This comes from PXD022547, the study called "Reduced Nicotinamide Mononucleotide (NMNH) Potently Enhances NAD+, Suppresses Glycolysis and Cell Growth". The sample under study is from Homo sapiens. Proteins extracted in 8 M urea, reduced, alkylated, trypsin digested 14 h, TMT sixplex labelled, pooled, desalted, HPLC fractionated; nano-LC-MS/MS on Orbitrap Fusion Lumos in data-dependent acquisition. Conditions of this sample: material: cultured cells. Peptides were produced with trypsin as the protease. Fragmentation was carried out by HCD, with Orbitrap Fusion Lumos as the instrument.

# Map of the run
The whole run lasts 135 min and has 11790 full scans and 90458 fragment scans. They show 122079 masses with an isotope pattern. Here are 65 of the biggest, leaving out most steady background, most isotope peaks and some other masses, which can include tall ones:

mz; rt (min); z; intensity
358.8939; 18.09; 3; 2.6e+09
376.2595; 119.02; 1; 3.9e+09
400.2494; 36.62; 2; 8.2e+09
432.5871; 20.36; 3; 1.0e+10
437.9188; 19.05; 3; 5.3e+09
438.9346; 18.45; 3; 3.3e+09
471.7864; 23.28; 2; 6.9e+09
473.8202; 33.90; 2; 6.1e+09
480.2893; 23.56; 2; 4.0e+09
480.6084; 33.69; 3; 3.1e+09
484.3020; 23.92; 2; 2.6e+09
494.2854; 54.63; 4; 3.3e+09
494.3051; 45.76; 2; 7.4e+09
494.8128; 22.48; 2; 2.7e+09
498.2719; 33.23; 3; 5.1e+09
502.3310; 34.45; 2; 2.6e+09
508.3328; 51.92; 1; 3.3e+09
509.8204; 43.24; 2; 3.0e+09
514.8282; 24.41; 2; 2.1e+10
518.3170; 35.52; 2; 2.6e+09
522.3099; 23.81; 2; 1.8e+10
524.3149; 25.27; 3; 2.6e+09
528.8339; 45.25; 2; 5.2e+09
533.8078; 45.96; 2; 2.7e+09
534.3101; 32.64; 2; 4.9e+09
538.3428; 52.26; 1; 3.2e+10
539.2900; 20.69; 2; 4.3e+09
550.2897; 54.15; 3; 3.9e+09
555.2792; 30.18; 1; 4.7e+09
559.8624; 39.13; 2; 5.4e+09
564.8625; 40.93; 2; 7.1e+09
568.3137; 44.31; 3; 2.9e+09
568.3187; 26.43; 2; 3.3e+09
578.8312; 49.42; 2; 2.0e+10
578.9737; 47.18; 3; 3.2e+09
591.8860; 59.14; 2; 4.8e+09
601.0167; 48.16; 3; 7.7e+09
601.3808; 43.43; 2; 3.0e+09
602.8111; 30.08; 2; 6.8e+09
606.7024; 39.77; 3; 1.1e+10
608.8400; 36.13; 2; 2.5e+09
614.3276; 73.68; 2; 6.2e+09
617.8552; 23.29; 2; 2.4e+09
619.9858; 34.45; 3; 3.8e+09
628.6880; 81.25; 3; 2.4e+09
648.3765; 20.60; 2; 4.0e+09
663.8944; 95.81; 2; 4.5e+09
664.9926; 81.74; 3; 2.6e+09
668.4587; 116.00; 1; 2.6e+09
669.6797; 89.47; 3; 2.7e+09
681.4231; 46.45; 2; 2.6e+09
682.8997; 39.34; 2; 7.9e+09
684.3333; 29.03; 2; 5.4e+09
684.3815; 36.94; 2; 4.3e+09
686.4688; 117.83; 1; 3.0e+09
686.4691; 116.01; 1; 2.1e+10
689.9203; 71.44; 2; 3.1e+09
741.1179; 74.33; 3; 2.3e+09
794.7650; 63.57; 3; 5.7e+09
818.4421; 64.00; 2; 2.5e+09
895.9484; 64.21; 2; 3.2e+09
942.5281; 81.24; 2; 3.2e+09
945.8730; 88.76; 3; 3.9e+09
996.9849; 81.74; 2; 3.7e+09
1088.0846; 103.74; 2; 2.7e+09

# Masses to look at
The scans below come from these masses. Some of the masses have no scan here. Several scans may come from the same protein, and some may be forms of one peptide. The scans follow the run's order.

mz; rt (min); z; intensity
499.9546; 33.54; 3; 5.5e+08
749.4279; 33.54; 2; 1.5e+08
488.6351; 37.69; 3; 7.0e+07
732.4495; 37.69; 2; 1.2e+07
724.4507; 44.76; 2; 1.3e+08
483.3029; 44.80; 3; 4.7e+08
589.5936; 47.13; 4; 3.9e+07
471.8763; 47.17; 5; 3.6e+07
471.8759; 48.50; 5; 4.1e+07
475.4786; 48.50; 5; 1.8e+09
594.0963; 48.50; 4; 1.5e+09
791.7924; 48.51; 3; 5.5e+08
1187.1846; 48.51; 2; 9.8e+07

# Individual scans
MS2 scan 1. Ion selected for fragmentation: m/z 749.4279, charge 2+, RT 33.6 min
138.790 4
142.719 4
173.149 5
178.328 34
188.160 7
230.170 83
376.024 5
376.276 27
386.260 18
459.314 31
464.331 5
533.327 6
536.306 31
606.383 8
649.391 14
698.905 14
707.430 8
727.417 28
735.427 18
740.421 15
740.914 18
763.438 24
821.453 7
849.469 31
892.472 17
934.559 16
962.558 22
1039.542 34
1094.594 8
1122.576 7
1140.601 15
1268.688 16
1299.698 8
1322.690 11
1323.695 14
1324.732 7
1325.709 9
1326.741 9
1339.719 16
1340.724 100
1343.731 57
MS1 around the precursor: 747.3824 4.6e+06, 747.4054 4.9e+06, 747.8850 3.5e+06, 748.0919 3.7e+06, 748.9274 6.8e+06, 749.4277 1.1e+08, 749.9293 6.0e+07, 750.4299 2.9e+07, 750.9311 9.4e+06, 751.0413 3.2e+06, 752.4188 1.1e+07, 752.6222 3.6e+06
First choice: TK[+229.1629]FENLC[+57.0215]K[+229.1629] [99%]
Source protein: Heat shock protein HSP 90-alpha (HSP90AA1, P07900) (or a close relative)
Ions assigned: [(230.170, "tag ion"), (1039.542, "y6"), (536.306, "y2"), (459.314, "b2"), (849.469, "b5"), (376.276, "y1"), (763.438, "y4"), (962.558, "b6"), (740.914, "precursor-NH3^2+"), (735.427, "b4"), (892.472, "y5"), (934.559, "a6"), (740.421, "precursor-H2O^2+"), (649.391, "y3"), (698.905, "y7^2+"), (1094.594, "a7"), (606.383, "b3"), (707.430, "a4"), (1122.576, "b7")]

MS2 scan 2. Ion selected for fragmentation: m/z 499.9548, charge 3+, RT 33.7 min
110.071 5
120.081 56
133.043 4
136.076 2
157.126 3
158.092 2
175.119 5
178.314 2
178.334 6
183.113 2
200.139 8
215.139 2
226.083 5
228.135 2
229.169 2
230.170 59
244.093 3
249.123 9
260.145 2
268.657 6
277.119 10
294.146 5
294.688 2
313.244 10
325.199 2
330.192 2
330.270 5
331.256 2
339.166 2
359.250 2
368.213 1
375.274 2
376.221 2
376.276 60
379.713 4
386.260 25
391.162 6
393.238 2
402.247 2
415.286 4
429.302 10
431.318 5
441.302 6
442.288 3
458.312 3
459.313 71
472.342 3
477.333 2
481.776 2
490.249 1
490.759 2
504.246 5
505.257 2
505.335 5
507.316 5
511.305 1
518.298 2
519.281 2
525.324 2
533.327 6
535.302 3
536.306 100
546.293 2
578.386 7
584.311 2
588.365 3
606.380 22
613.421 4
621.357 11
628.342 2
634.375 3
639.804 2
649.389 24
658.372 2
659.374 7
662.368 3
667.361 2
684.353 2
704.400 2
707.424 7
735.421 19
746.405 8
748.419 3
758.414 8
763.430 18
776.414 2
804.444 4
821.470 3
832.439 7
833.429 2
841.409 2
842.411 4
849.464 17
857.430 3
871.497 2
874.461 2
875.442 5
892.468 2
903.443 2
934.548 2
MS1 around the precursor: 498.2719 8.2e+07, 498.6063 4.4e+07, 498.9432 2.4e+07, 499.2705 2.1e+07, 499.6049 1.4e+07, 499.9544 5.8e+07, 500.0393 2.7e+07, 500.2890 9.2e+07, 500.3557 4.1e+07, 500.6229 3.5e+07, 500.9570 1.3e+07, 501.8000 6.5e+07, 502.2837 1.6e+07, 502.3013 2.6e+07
The same neutral mass as scan 1, at another charge and at about the same time. Recurring here: that scan's b3, b4, b5, y1, y2, y3, y4 and y5.
First choice: TK[+229.1629]FENLC[+57.0215]K[+229.1629] [99%]
Source protein: Heat shock protein HSP 90-alpha (HSP90AA1, P07900) (or a close relative)
Ions assigned: [(536.306, "y2"), (459.313, "b2"), (376.276, "y1"), (230.170, "tag ion"), (120.081, "F immonium"), (649.389, "y3"), (606.380, "b3"), (735.421, "b4"), (763.430, "y4"), (849.464, "b5"), (277.119, "internal FE"), (249.123, "internal FE-CO"), (200.139, "internal NL-CO"), (746.405, "y4-NH3"), (832.439, "b5-NH3"), (578.386, "a3"), (707.424, "a4"), (441.302, "b2-H2O"), (391.162, "internal FEN"), (268.657, "y2^2+"), (504.246, "internal FENL"), (226.083, "internal EN-H2O"), (505.335, "internal K[+229.1629]F"), (875.442, "y5-NH3"), (431.318, "a2"), (133.043, "C(cam) immonium"), (442.288, "b2-NH3"), (634.375, "internal K[+229.1629]FE"), (588.365, "b3-H2O"), (244.093, "internal EN"), (821.470, "a5"), (748.419, "internal K[+229.1629]FEN"), (260.145, "y2-NH3^2+"), (359.250, "y1-NH3"), (519.281, "y2-NH3"), (518.298, "y2-H2O"), (892.468, "y5"), (481.776, "b6^2+"), (294.688, "b3-H2O^2+"), (228.135, "internal NL"), (325.199, "y3^2+"), (874.461, "y5-H2O"), (368.213, "b4^2+")]

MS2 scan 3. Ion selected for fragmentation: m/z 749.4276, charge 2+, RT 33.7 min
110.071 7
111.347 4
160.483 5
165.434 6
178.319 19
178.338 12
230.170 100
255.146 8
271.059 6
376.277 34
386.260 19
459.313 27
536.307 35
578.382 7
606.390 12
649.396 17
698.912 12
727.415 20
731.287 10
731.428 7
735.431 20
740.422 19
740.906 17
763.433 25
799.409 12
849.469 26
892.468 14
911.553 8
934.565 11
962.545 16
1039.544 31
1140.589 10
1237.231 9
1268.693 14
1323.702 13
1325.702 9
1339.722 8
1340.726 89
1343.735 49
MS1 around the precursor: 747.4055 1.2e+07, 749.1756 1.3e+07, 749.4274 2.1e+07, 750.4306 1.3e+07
The same precursor as scan 1 and at about the same time. Shared peaks include scan 1's b6, y1, y2, y3, y4, y5, y6 and y7^2+.
First choice: TK[+229.1629]FENLC[+57.0215]K[+229.1629] [99%]
Source protein: Heat shock protein HSP 90-alpha (HSP90AA1, P07900) (or a close relative)
Ions assigned: [(230.170, "tag ion"), (536.307, "y2"), (376.277, "y1"), (1039.544, "y6"), (459.313, "b2"), (849.469, "b5"), (763.433, "y4"), (735.431, "b4"), (740.422, "precursor-H2O^2+"), (649.396, "y3"), (740.906, "precursor-NH3^2+"), (962.545, "b6"), (892.468, "y5"), (698.912, "y7^2+"), (606.390, "b3"), (578.382, "a3")]

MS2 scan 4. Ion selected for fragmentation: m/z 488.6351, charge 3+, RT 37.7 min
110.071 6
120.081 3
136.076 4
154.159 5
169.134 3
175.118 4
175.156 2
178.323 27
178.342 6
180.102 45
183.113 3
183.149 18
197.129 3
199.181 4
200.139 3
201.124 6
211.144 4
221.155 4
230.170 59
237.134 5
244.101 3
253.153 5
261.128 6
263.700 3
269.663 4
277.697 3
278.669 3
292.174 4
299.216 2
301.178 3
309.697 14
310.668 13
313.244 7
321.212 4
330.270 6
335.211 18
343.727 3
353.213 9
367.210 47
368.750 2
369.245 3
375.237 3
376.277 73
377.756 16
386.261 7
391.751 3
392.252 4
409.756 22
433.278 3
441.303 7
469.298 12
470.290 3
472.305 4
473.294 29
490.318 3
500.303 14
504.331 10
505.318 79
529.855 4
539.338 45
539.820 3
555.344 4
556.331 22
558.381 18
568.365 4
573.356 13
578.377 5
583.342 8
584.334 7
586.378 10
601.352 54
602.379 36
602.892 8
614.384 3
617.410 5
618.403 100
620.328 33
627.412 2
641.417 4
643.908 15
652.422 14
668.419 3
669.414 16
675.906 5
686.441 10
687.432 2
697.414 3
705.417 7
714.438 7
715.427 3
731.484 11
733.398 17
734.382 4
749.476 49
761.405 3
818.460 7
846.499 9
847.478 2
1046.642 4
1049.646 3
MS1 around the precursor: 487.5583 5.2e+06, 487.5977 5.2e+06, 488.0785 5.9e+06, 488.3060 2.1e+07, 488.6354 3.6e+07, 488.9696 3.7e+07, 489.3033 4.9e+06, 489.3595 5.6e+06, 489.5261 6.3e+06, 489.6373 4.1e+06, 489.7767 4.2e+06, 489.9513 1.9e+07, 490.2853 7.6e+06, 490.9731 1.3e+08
First choice: IM[+15.9949]K[+229.1629]DILEK[+229.1629] [99%]
Source protein: Heat shock protein HSP 90-alpha (HSP90AA1, P07900)
Ions assigned: [(618.403, "y3"), (505.318, "y2"), (376.277, "y1"), (230.170, "tag ion"), (601.352, "b3-NH3"), (367.210, "b4^2+"), (620.328, "internal M[+15.9949]K[+229.1629]D"), (669.414, "b4-CH4SO"), (643.908, "y7-CH4SO^2+"), (309.697, "b3^2+"), (731.484, "y4"), (586.378, "internal K[+229.1629]DI"), (846.499, "b5"), (261.128, "b2"), (675.906, "y7^2+"), (197.129, "b2-CH4SO"), (301.178, "b3-NH3^2+")]

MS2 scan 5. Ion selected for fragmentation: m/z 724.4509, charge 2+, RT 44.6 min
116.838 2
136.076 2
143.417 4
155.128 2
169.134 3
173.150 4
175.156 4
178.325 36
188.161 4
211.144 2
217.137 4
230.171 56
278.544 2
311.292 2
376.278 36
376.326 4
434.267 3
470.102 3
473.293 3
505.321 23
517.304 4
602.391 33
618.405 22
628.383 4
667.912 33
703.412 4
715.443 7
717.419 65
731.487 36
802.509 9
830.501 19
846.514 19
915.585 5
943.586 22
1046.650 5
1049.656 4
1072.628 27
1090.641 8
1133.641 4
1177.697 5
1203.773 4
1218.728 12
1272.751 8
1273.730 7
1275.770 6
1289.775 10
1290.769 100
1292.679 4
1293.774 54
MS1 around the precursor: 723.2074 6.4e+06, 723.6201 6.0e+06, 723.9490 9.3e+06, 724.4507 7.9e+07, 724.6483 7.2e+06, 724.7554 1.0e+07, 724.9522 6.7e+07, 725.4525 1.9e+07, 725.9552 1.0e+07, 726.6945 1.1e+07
Compared with scan 4, the neutral mass is about 16.00 Da lighter. Shared peaks include scan 4's y1, y2, y3 and y4. Moved by the same mass, divided by the ion's charge: scan 4's b5 to 830.501, y7^2+ to 667.912.
First choice: IMK[+229.1629]DILEK[+229.1629] [99%]
Source protein: Heat shock protein HSP 90-alpha (HSP90AA1, P07900)
Ions assigned: [(717.419, "b4"), (230.171, "tag ion"), (731.487, "y4"), (376.278, "y1"), (667.912, "y7^2+"), (602.391, "b3"), (1072.628, "b7"), (505.321, "y2"), (618.405, "y3"), (943.586, "b6"), (830.501, "b5"), (846.514, "y5"), (802.509, "a5"), (715.443, "precursor-H2O^2+"), (1203.773, "y6"), (217.137, "a2"), (473.293, "internal K[+229.1629]D")]

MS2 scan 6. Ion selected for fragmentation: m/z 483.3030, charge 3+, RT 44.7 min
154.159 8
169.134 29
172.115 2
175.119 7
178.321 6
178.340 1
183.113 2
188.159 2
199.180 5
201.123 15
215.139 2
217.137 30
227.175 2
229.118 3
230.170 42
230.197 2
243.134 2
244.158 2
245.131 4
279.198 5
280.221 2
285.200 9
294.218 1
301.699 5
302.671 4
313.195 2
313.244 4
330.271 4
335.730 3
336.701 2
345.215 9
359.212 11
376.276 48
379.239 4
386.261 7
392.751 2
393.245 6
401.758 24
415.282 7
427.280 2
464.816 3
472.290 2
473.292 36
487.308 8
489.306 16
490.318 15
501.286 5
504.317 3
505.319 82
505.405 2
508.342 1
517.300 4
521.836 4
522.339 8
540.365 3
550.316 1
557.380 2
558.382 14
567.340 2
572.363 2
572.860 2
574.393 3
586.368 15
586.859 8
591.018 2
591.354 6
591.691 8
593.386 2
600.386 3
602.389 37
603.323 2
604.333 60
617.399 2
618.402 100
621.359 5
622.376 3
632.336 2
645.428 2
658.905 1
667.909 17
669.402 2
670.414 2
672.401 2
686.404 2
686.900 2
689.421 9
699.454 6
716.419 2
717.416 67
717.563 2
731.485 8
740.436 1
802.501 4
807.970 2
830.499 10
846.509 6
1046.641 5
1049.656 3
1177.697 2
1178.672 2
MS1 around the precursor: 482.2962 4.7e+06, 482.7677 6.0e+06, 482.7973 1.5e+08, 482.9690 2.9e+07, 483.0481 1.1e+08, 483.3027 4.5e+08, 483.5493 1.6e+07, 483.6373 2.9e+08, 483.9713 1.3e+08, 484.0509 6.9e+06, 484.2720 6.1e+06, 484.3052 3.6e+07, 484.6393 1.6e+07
Same neutral mass as scan 5, at another charge and at about the same time. The peaks in common include that scan's b4, b5, y1, y2, y3, y4, y5 and y7^2+.
First choice: IMK[+229.1629]DILEK[+229.1629] [99%]
Source protein: Heat shock protein HSP 90-alpha (HSP90AA1, P07900)
Ions assigned: [(618.402, "y3"), (505.319, "y2"), (717.416, "b4"), (604.333, "internal MK[+229.1629]D"), (376.276, "y1"), (230.170, "tag ion"), (602.389, "b3"), (473.292, "internal K[+229.1629]D"), (217.137, "a2"), (667.909, "y7^2+"), (489.306, "internal MK[+229.1629]"), (201.123, "internal DI-CO"), (359.212, "b4^2+"), (830.499, "b5"), (689.421, "a4"), (487.308, "y2-H2O"), (731.485, "y4"), (846.509, "y5"), (199.180, "internal IL-CO"), (301.699, "b3^2+"), (245.131, "b2"), (802.501, "a5"), (574.393, "a3"), (229.118, "internal DI"), (600.386, "y3-H2O"), (215.139, "internal LE-CO"), (243.134, "internal LE"), (244.158, "y2-H2O^2+"), (227.175, "internal IL"), (593.386, "y6-H2O^2+"), (658.905, "y7-H2O^2+")]

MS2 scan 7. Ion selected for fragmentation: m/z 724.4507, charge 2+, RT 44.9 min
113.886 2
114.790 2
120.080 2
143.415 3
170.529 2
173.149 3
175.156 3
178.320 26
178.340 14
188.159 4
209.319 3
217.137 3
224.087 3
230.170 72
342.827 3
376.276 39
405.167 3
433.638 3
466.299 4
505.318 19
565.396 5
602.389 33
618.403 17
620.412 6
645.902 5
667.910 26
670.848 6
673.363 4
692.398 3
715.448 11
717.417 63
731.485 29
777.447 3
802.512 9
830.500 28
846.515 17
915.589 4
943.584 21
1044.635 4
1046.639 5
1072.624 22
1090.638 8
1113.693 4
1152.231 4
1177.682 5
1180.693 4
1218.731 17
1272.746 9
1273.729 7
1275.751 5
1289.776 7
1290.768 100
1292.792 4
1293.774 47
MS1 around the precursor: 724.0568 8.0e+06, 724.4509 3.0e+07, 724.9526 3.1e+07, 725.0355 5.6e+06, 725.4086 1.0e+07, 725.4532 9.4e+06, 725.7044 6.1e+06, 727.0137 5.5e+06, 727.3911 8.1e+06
The same neutral mass as scan 6, in a different charge state and at about the same time. Recurring here: scan 6's b4, b5, y1, y2, y3, y4, y5 and y7^2+.
First choice: IMK[+229.1629]DILEK[+229.1629] [99%]
Source protein: Heat shock protein HSP 90-alpha (HSP90AA1, P07900)
Ions assigned: [(230.170, "tag ion"), (717.417, "b4"), (376.276, "y1"), (602.389, "b3"), (731.485, "y4"), (830.500, "b5"), (667.910, "y7^2+"), (1072.624, "b7"), (943.584, "b6"), (505.318, "y2"), (618.403, "y3"), (846.515, "y5"), (715.448, "precursor-H2O^2+"), (1044.635, "a7"), (915.589, "a6"), (217.137, "a2")]

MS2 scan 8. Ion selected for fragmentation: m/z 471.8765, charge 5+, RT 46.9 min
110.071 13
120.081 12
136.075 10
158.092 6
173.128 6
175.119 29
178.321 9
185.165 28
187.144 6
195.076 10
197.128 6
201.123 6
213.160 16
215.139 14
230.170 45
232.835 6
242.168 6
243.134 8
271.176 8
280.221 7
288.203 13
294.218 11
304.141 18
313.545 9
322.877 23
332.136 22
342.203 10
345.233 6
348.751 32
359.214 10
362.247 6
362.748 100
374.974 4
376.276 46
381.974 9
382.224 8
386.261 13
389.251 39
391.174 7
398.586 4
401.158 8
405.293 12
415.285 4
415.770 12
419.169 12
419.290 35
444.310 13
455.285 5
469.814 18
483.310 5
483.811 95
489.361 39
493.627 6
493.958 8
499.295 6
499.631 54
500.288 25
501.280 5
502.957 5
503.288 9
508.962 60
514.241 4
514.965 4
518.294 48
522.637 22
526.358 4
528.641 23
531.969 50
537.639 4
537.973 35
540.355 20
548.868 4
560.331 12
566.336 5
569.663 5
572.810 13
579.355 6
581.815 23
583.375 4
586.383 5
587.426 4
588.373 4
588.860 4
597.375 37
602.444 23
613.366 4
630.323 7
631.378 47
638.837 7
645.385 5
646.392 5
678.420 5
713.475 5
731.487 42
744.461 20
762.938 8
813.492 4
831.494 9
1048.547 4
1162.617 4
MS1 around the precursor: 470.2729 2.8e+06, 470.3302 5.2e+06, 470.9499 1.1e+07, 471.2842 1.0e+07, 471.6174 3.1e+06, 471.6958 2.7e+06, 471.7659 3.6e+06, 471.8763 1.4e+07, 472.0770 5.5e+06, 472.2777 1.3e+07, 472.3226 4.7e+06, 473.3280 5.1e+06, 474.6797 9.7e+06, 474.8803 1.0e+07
First choice: [+229.1629]-K[+229.1629]HLEINPD[-18.0106]HSIIETLR [85%] or none of these [15%]
Source protein: Heat shock protein HSP 90-alpha (HSP90AA1, P07900)
Ions assigned: [(362.748, "b2^2+"), (483.811, "b4^2+"), (508.962, "b9^3+"), (518.294, "y4"), (631.378, "y5"), (230.170, "tag ion"), (389.251, "y3"), (597.375, "b6^2+"), (537.973, "b10^3+"), (419.290, "b3^2+"), (175.119, "y1"), (500.288, "y4-H2O"), (581.815, "y10^2+"), (322.877, "b4^3+"), (332.136, "internal PD[-18.0106]H"), (540.355, "b5^2+"), (744.461, "y6"), (215.139, "internal TL"), (288.203, "y2"), (572.810, "y10-H2O^2+"), (110.071, "H immonium"), (419.169, "internal PD[-18.0106]HS"), (294.218, "b1^2+"), (195.076, "internal PD[-18.0106]"), (831.494, "y7"), (271.176, "y2-NH3"), (243.134, "internal LE"), (762.938, "b9^2+"), (630.323, "y11-NH3^2+"), (638.837, "y11^2+"), (158.092, "y1-NH3"), (173.128, "internal SI-CO"), (242.168, "b2^3+"), (197.128, "internal TL-H2O"), (187.144, "internal TL-CO"), (201.123, "internal SI"), (587.426, "b1"), (398.586, "b6^3+"), (1048.547, "y9-NH3"), (588.373, "b6-H2O^2+"), (613.366, "b12^3+"), (588.860, "b6-NH3^2+"), (1162.617, "y10"), (813.492, "y7-H2O")]

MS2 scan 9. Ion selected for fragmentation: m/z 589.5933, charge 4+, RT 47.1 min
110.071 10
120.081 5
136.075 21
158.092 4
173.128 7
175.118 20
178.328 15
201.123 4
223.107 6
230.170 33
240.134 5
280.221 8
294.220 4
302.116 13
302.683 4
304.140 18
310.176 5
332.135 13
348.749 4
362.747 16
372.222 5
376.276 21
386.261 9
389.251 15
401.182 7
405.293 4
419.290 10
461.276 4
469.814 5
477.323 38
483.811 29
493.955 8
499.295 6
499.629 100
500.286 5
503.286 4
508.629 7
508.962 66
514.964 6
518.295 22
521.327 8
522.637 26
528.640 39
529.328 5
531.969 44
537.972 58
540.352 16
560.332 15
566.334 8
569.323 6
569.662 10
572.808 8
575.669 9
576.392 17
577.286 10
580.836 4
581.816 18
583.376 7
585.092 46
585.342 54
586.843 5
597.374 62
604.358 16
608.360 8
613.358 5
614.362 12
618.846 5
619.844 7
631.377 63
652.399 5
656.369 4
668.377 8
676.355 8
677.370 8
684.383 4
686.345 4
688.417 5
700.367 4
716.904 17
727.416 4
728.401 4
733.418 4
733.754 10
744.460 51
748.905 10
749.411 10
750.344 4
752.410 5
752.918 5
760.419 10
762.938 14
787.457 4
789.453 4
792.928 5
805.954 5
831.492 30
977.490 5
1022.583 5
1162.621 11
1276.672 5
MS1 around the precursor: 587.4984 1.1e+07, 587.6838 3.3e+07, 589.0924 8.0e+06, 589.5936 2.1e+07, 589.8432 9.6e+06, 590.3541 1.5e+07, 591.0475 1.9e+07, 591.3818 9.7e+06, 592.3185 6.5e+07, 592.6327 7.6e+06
The same neutral mass as scan 8, in a different charge state and at about the same time. The peaks in common include that scan's y1, y3, y4, y5, y6, y7, y10 and y10^2+.
First choice: [+229.1629]-K[+229.1629]HLEINPD[-18.0106]HSIIETLR [85%] or none of these [15%]
Source protein: Heat shock protein HSP 90-alpha (HSP90AA1, P07900)
Ions assigned: [(508.962, "b9^3+"), (631.377, "y5"), (597.374, "b6^2+"), (537.972, "b10^3+"), (585.342, "precursor-NH3^4+"), (744.460, "y6"), (585.092, "precursor-H2O^4+"), (230.170, "tag ion"), (831.492, "y7"), (483.811, "b4^2+"), (518.295, "y4"), (175.118, "y1"), (581.816, "y10^2+"), (540.352, "b5^2+"), (362.747, "b2^2+"), (389.251, "y3"), (762.938, "b9^2+"), (332.135, "internal PD[-18.0106]H"), (1162.621, "y10"), (110.071, "H immonium"), (419.290, "b3^2+"), (575.669, "b11^3+"), (572.808, "y10-H2O^2+"), (173.128, "internal SI-CO"), (500.286, "y4-H2O"), (372.222, "y3-NH3"), (1276.672, "y11"), (613.358, "b12^3+"), (158.092, "y1-NH3"), (201.123, "internal SI"), (294.220, "b1^2+"), (656.369, "b13^3+")]

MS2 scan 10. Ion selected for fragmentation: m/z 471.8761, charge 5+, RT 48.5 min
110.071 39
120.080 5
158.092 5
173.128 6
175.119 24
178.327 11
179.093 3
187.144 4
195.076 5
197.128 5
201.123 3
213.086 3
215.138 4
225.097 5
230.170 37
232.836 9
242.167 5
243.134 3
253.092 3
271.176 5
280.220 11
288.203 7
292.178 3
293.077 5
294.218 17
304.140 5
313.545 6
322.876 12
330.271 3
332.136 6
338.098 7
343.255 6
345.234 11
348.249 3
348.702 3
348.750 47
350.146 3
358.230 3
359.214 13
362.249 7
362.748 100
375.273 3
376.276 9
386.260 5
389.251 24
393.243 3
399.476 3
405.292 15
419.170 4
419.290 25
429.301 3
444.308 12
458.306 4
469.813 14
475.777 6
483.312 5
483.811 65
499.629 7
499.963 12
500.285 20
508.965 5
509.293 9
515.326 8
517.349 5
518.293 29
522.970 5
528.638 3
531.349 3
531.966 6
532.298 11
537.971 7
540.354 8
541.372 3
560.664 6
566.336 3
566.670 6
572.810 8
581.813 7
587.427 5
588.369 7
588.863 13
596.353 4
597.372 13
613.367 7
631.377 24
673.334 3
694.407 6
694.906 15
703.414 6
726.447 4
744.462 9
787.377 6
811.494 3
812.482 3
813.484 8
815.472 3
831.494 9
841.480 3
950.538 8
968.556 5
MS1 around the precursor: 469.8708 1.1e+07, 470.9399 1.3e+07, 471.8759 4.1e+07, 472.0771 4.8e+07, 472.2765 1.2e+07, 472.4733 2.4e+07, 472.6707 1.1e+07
First choice: unknown

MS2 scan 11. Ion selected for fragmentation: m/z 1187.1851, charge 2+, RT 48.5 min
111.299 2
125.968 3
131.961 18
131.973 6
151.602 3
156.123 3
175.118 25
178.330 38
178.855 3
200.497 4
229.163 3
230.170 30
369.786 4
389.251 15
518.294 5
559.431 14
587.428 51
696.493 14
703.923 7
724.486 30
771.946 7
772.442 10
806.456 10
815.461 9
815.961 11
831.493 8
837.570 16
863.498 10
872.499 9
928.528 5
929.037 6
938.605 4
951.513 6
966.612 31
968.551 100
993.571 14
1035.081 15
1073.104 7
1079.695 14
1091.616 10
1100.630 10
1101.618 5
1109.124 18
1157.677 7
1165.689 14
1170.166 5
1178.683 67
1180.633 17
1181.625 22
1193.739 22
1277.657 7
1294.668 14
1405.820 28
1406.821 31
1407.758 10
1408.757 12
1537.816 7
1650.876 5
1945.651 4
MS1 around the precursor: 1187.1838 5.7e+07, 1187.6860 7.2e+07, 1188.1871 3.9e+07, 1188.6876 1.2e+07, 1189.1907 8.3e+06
Against scan 8, the neutral mass is about 18.01 Da heavier. Shared peaks include scan 8's b1, y1, y3, y4 and y7. Moved by the same mass, divided by the ion's charge: scan 8's b9^2+ to 771.946, y10 to 1180.633.
First choice: [+229.1629]-K[+229.1629]HLEINPDHSIIETLR [99%]
Source protein: Heat shock protein HSP 90-alpha (HSP90AA1, P07900)
Ions assigned: [(968.551, "y8"), (1178.683, "precursor-NH3^2+"), (587.428, "b1"), (1406.821, "b8 iso1"), (966.612, "b4"), (230.170, "tag ion"), (724.486, "b2"), (1405.820, "b8"), (175.118, "y1"), (1193.739, "b6"), (1180.633, "y10"), (837.570, "b3"), (1035.081, "b14-NH3^2+"), (389.251, "y3"), (696.493, "a2"), (559.431, "a1"), (1079.695, "b5"), (1294.668, "y11"), (1408.757, "y12 iso1"), (815.961, "b10^2+ iso1"), (806.456, "b10-H2O^2+"), (1091.616, "b15-NH3^2+"), (772.442, "b9^2+ iso1"), (1407.758, "y12"), (815.461, "b10^2+"), (831.493, "y7"), (1277.657, "y11-NH3"), (771.946, "b9^2+"), (518.294, "y4")]

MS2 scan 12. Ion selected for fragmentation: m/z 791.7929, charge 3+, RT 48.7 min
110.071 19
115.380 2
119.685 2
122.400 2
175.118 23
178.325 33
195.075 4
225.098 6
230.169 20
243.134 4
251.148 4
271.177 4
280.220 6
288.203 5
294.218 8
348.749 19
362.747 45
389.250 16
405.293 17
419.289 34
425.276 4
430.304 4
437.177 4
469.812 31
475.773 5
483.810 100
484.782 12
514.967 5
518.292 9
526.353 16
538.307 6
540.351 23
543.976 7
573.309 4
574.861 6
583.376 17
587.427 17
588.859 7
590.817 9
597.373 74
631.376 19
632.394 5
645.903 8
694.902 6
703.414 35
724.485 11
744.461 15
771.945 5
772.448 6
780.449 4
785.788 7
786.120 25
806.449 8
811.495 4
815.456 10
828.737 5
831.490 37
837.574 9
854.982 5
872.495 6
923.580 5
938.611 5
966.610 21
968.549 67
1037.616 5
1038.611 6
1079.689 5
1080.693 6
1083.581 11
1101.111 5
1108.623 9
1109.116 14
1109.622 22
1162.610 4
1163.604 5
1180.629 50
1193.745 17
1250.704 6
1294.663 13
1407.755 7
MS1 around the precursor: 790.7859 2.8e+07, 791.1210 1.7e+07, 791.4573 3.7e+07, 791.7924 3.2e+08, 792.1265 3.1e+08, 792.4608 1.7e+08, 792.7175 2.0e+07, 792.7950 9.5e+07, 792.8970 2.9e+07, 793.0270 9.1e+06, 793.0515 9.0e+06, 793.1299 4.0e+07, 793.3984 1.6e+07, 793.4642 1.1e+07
Same neutral mass as scan 11, in a different charge state and at about the same time. Shared peaks include scan 11's y1, y3, y4, y7, y8, y10, y11 and y12.
First choice: [+229.1629]-K[+229.1629]HLEINPDHSIIETLR [99%]
Source protein: Heat shock protein HSP 90-alpha (HSP90AA1, P07900)
Ions assigned: [(483.810, "b4^2+"), (597.373, "b6^2+"), (968.549, "y8"), (1180.629, "y10"), (362.747, "b2^2+"), (831.490, "y7"), (703.414, "b8^2+"), (419.289, "b3^2+"), (786.120, "precursor-NH3^3+"), (540.351, "b5^2+"), (175.118, "y1"), (966.610, "b4"), (230.169, "tag ion"), (110.071, "H immonium"), (631.376, "y5"), (1193.745, "b6"), (587.427, "b1"), (389.250, "y3"), (744.461, "y6"), (1294.663, "y11"), (484.782, "y8^2+"), (724.485, "b2"), (1083.581, "y9"), (815.456, "b10^2+"), (837.574, "b3"), (518.292, "y4"), (590.817, "y10^2+"), (645.903, "b7^2+"), (294.218, "b1^2+"), (806.449, "b10-H2O^2+"), (588.859, "b6-NH3^2+"), (1407.755, "y12"), (785.788, "precursor-H2O^3+"), (1080.693, "b5 iso1"), (772.448, "b9^2+ iso1"), (694.902, "b8-NH3^2+"), (225.098, "internal HS"), (771.945, "b9^2+"), (938.611, "a4"), (1163.604, "y10-NH3"), (1079.689, "b5"), (288.203, "y2"), (475.773, "y8-H2O^2+"), (251.148, "internal HL"), (1162.610, "y10-H2O"), (243.134, "internal LE"), (437.177, "internal PDHS"), (271.177, "y2-NH3")]

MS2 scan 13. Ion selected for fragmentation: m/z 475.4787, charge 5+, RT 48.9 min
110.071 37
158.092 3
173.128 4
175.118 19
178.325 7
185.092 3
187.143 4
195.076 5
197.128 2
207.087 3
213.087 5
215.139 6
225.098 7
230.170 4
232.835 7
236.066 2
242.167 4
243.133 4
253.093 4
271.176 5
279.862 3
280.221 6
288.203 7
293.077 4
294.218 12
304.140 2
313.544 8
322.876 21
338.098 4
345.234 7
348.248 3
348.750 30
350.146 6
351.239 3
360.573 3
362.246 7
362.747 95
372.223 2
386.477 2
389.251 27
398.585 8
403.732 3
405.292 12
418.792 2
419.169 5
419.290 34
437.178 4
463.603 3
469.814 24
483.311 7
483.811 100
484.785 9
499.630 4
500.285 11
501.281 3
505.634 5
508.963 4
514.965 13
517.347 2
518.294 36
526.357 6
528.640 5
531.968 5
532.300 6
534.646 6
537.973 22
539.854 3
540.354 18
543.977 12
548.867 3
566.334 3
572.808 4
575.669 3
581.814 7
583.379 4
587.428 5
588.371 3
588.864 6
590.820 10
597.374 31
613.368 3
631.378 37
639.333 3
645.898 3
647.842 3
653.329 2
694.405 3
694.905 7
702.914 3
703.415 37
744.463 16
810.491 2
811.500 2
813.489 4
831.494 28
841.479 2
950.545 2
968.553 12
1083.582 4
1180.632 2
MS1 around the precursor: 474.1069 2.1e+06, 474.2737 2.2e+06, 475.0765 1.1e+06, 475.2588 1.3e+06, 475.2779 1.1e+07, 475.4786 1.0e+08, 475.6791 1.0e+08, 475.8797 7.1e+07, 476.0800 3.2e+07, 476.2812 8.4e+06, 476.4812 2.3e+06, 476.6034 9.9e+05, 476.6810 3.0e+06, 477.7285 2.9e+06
Same neutral mass as scan 12, at another charge and at about the same time. Recurring here: scan 12's y5, y6, y7, y8, y8^2+, y9, y10 and y10^2+.
First choice: [+229.1629]-K[+229.1629]HLEINPDHSIIETLR [99%]
Source protein: Heat shock protein HSP 90-alpha (HSP90AA1, P07900)
Ions assigned: [(483.811, "b4^2+"), (362.747, "b2^2+"), (703.415, "b8^2+"), (631.378, "y5"), (110.071, "H immonium"), (518.294, "y4"), (419.290, "b3^2+"), (597.374, "b6^2+"), (831.494, "y7"), (389.251, "y3"), (322.876, "b4^3+"), (175.118, "y1"), (540.354, "b5^2+"), (744.463, "y6"), (514.965, "b9^3+"), (968.553, "y8"), (543.977, "b10^3+"), (294.218, "b1^2+"), (500.285, "y4-H2O"), (590.820, "y10^2+"), (484.785, "y8^2+"), (398.585, "b6^3+"), (581.814, "y10-H2O^2+"), (288.203, "y2"), (694.905, "b8-NH3^2+"), (225.098, "internal HS"), (215.139, "internal TL"), (350.146, "internal PDH"), (588.864, "b6-NH3^2+"), (213.087, "internal PD"), (587.428, "b1"), (271.176, "y2-NH3"), (242.167, "b2^3+"), (187.143, "internal TL-CO"), (253.093, "internal DH"), (437.178, "internal PDHS"), (813.489, "y7-H2O"), (230.170, "tag ion"), (1083.582, "y9"), (243.133, "internal LE"), (694.405, "b8-H2O^2+"), (207.087, "internal HS-H2O"), (360.573, "b5^3+"), (613.368, "y5-H2O"), (279.862, "b3^3+"), (588.371, "b6-H2O^2+"), (158.092, "y1-NH3"), (645.898, "b7^2+"), (639.333, "y11-NH3^2+"), (647.842, "y11^2+"), (185.092, "internal PD-CO"), (197.128, "internal TL-H2O"), (950.545, "y8-H2O"), (1180.632, "y10"), (372.223, "y3-NH3")]

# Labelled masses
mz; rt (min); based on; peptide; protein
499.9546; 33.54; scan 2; TK[+229.1629]FENLC[+57.0215]K[+229.1629]; HSP90AA1 (or a close relative)
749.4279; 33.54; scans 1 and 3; TK[+229.1629]FENLC[+57.0215]K[+229.1629]; HSP90AA1 (or a close relative)
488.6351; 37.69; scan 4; IM[+15.9949]K[+229.1629]DILEK[+229.1629]; HSP90AA1
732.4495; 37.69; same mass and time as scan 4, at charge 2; IM[+15.9949]K[+229.1629]DILEK[+229.1629]; HSP90AA1
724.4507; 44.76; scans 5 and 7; IMK[+229.1629]DILEK[+229.1629]; HSP90AA1
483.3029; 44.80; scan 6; IMK[+229.1629]DILEK[+229.1629]; HSP90AA1
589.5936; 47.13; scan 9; [+229.1629]-K[+229.1629]HLEINPD[-18.0106]HSIIETLR; HSP90AA1
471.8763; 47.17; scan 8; [+229.1629]-K[+229.1629]HLEINPD[-18.0106]HSIIETLR; HSP90AA1
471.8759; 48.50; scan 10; unknown; -
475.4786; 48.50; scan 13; [+229.1629]-K[+229.1629]HLEINPDHSIIETLR; HSP90AA1
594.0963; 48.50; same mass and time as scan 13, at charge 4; [+229.1629]-K[+229.1629]HLEINPDHSIIETLR; HSP90AA1
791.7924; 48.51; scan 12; [+229.1629]-K[+229.1629]HLEINPDHSIIETLR; HSP90AA1
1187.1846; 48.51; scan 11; [+229.1629]-K[+229.1629]HLEINPDHSIIETLR; HSP90AA1

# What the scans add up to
- Scans 1, 2, 3, 4, 5, 6, 7, 8, 9, 11, 12 and 13: 3 peptides of Heat shock protein HSP 90-alpha (HSP90AA1, P07900). These scans cover residues 566-581 and 632-647 of its 732 residues. 1 of the peptides could also come from a close relative.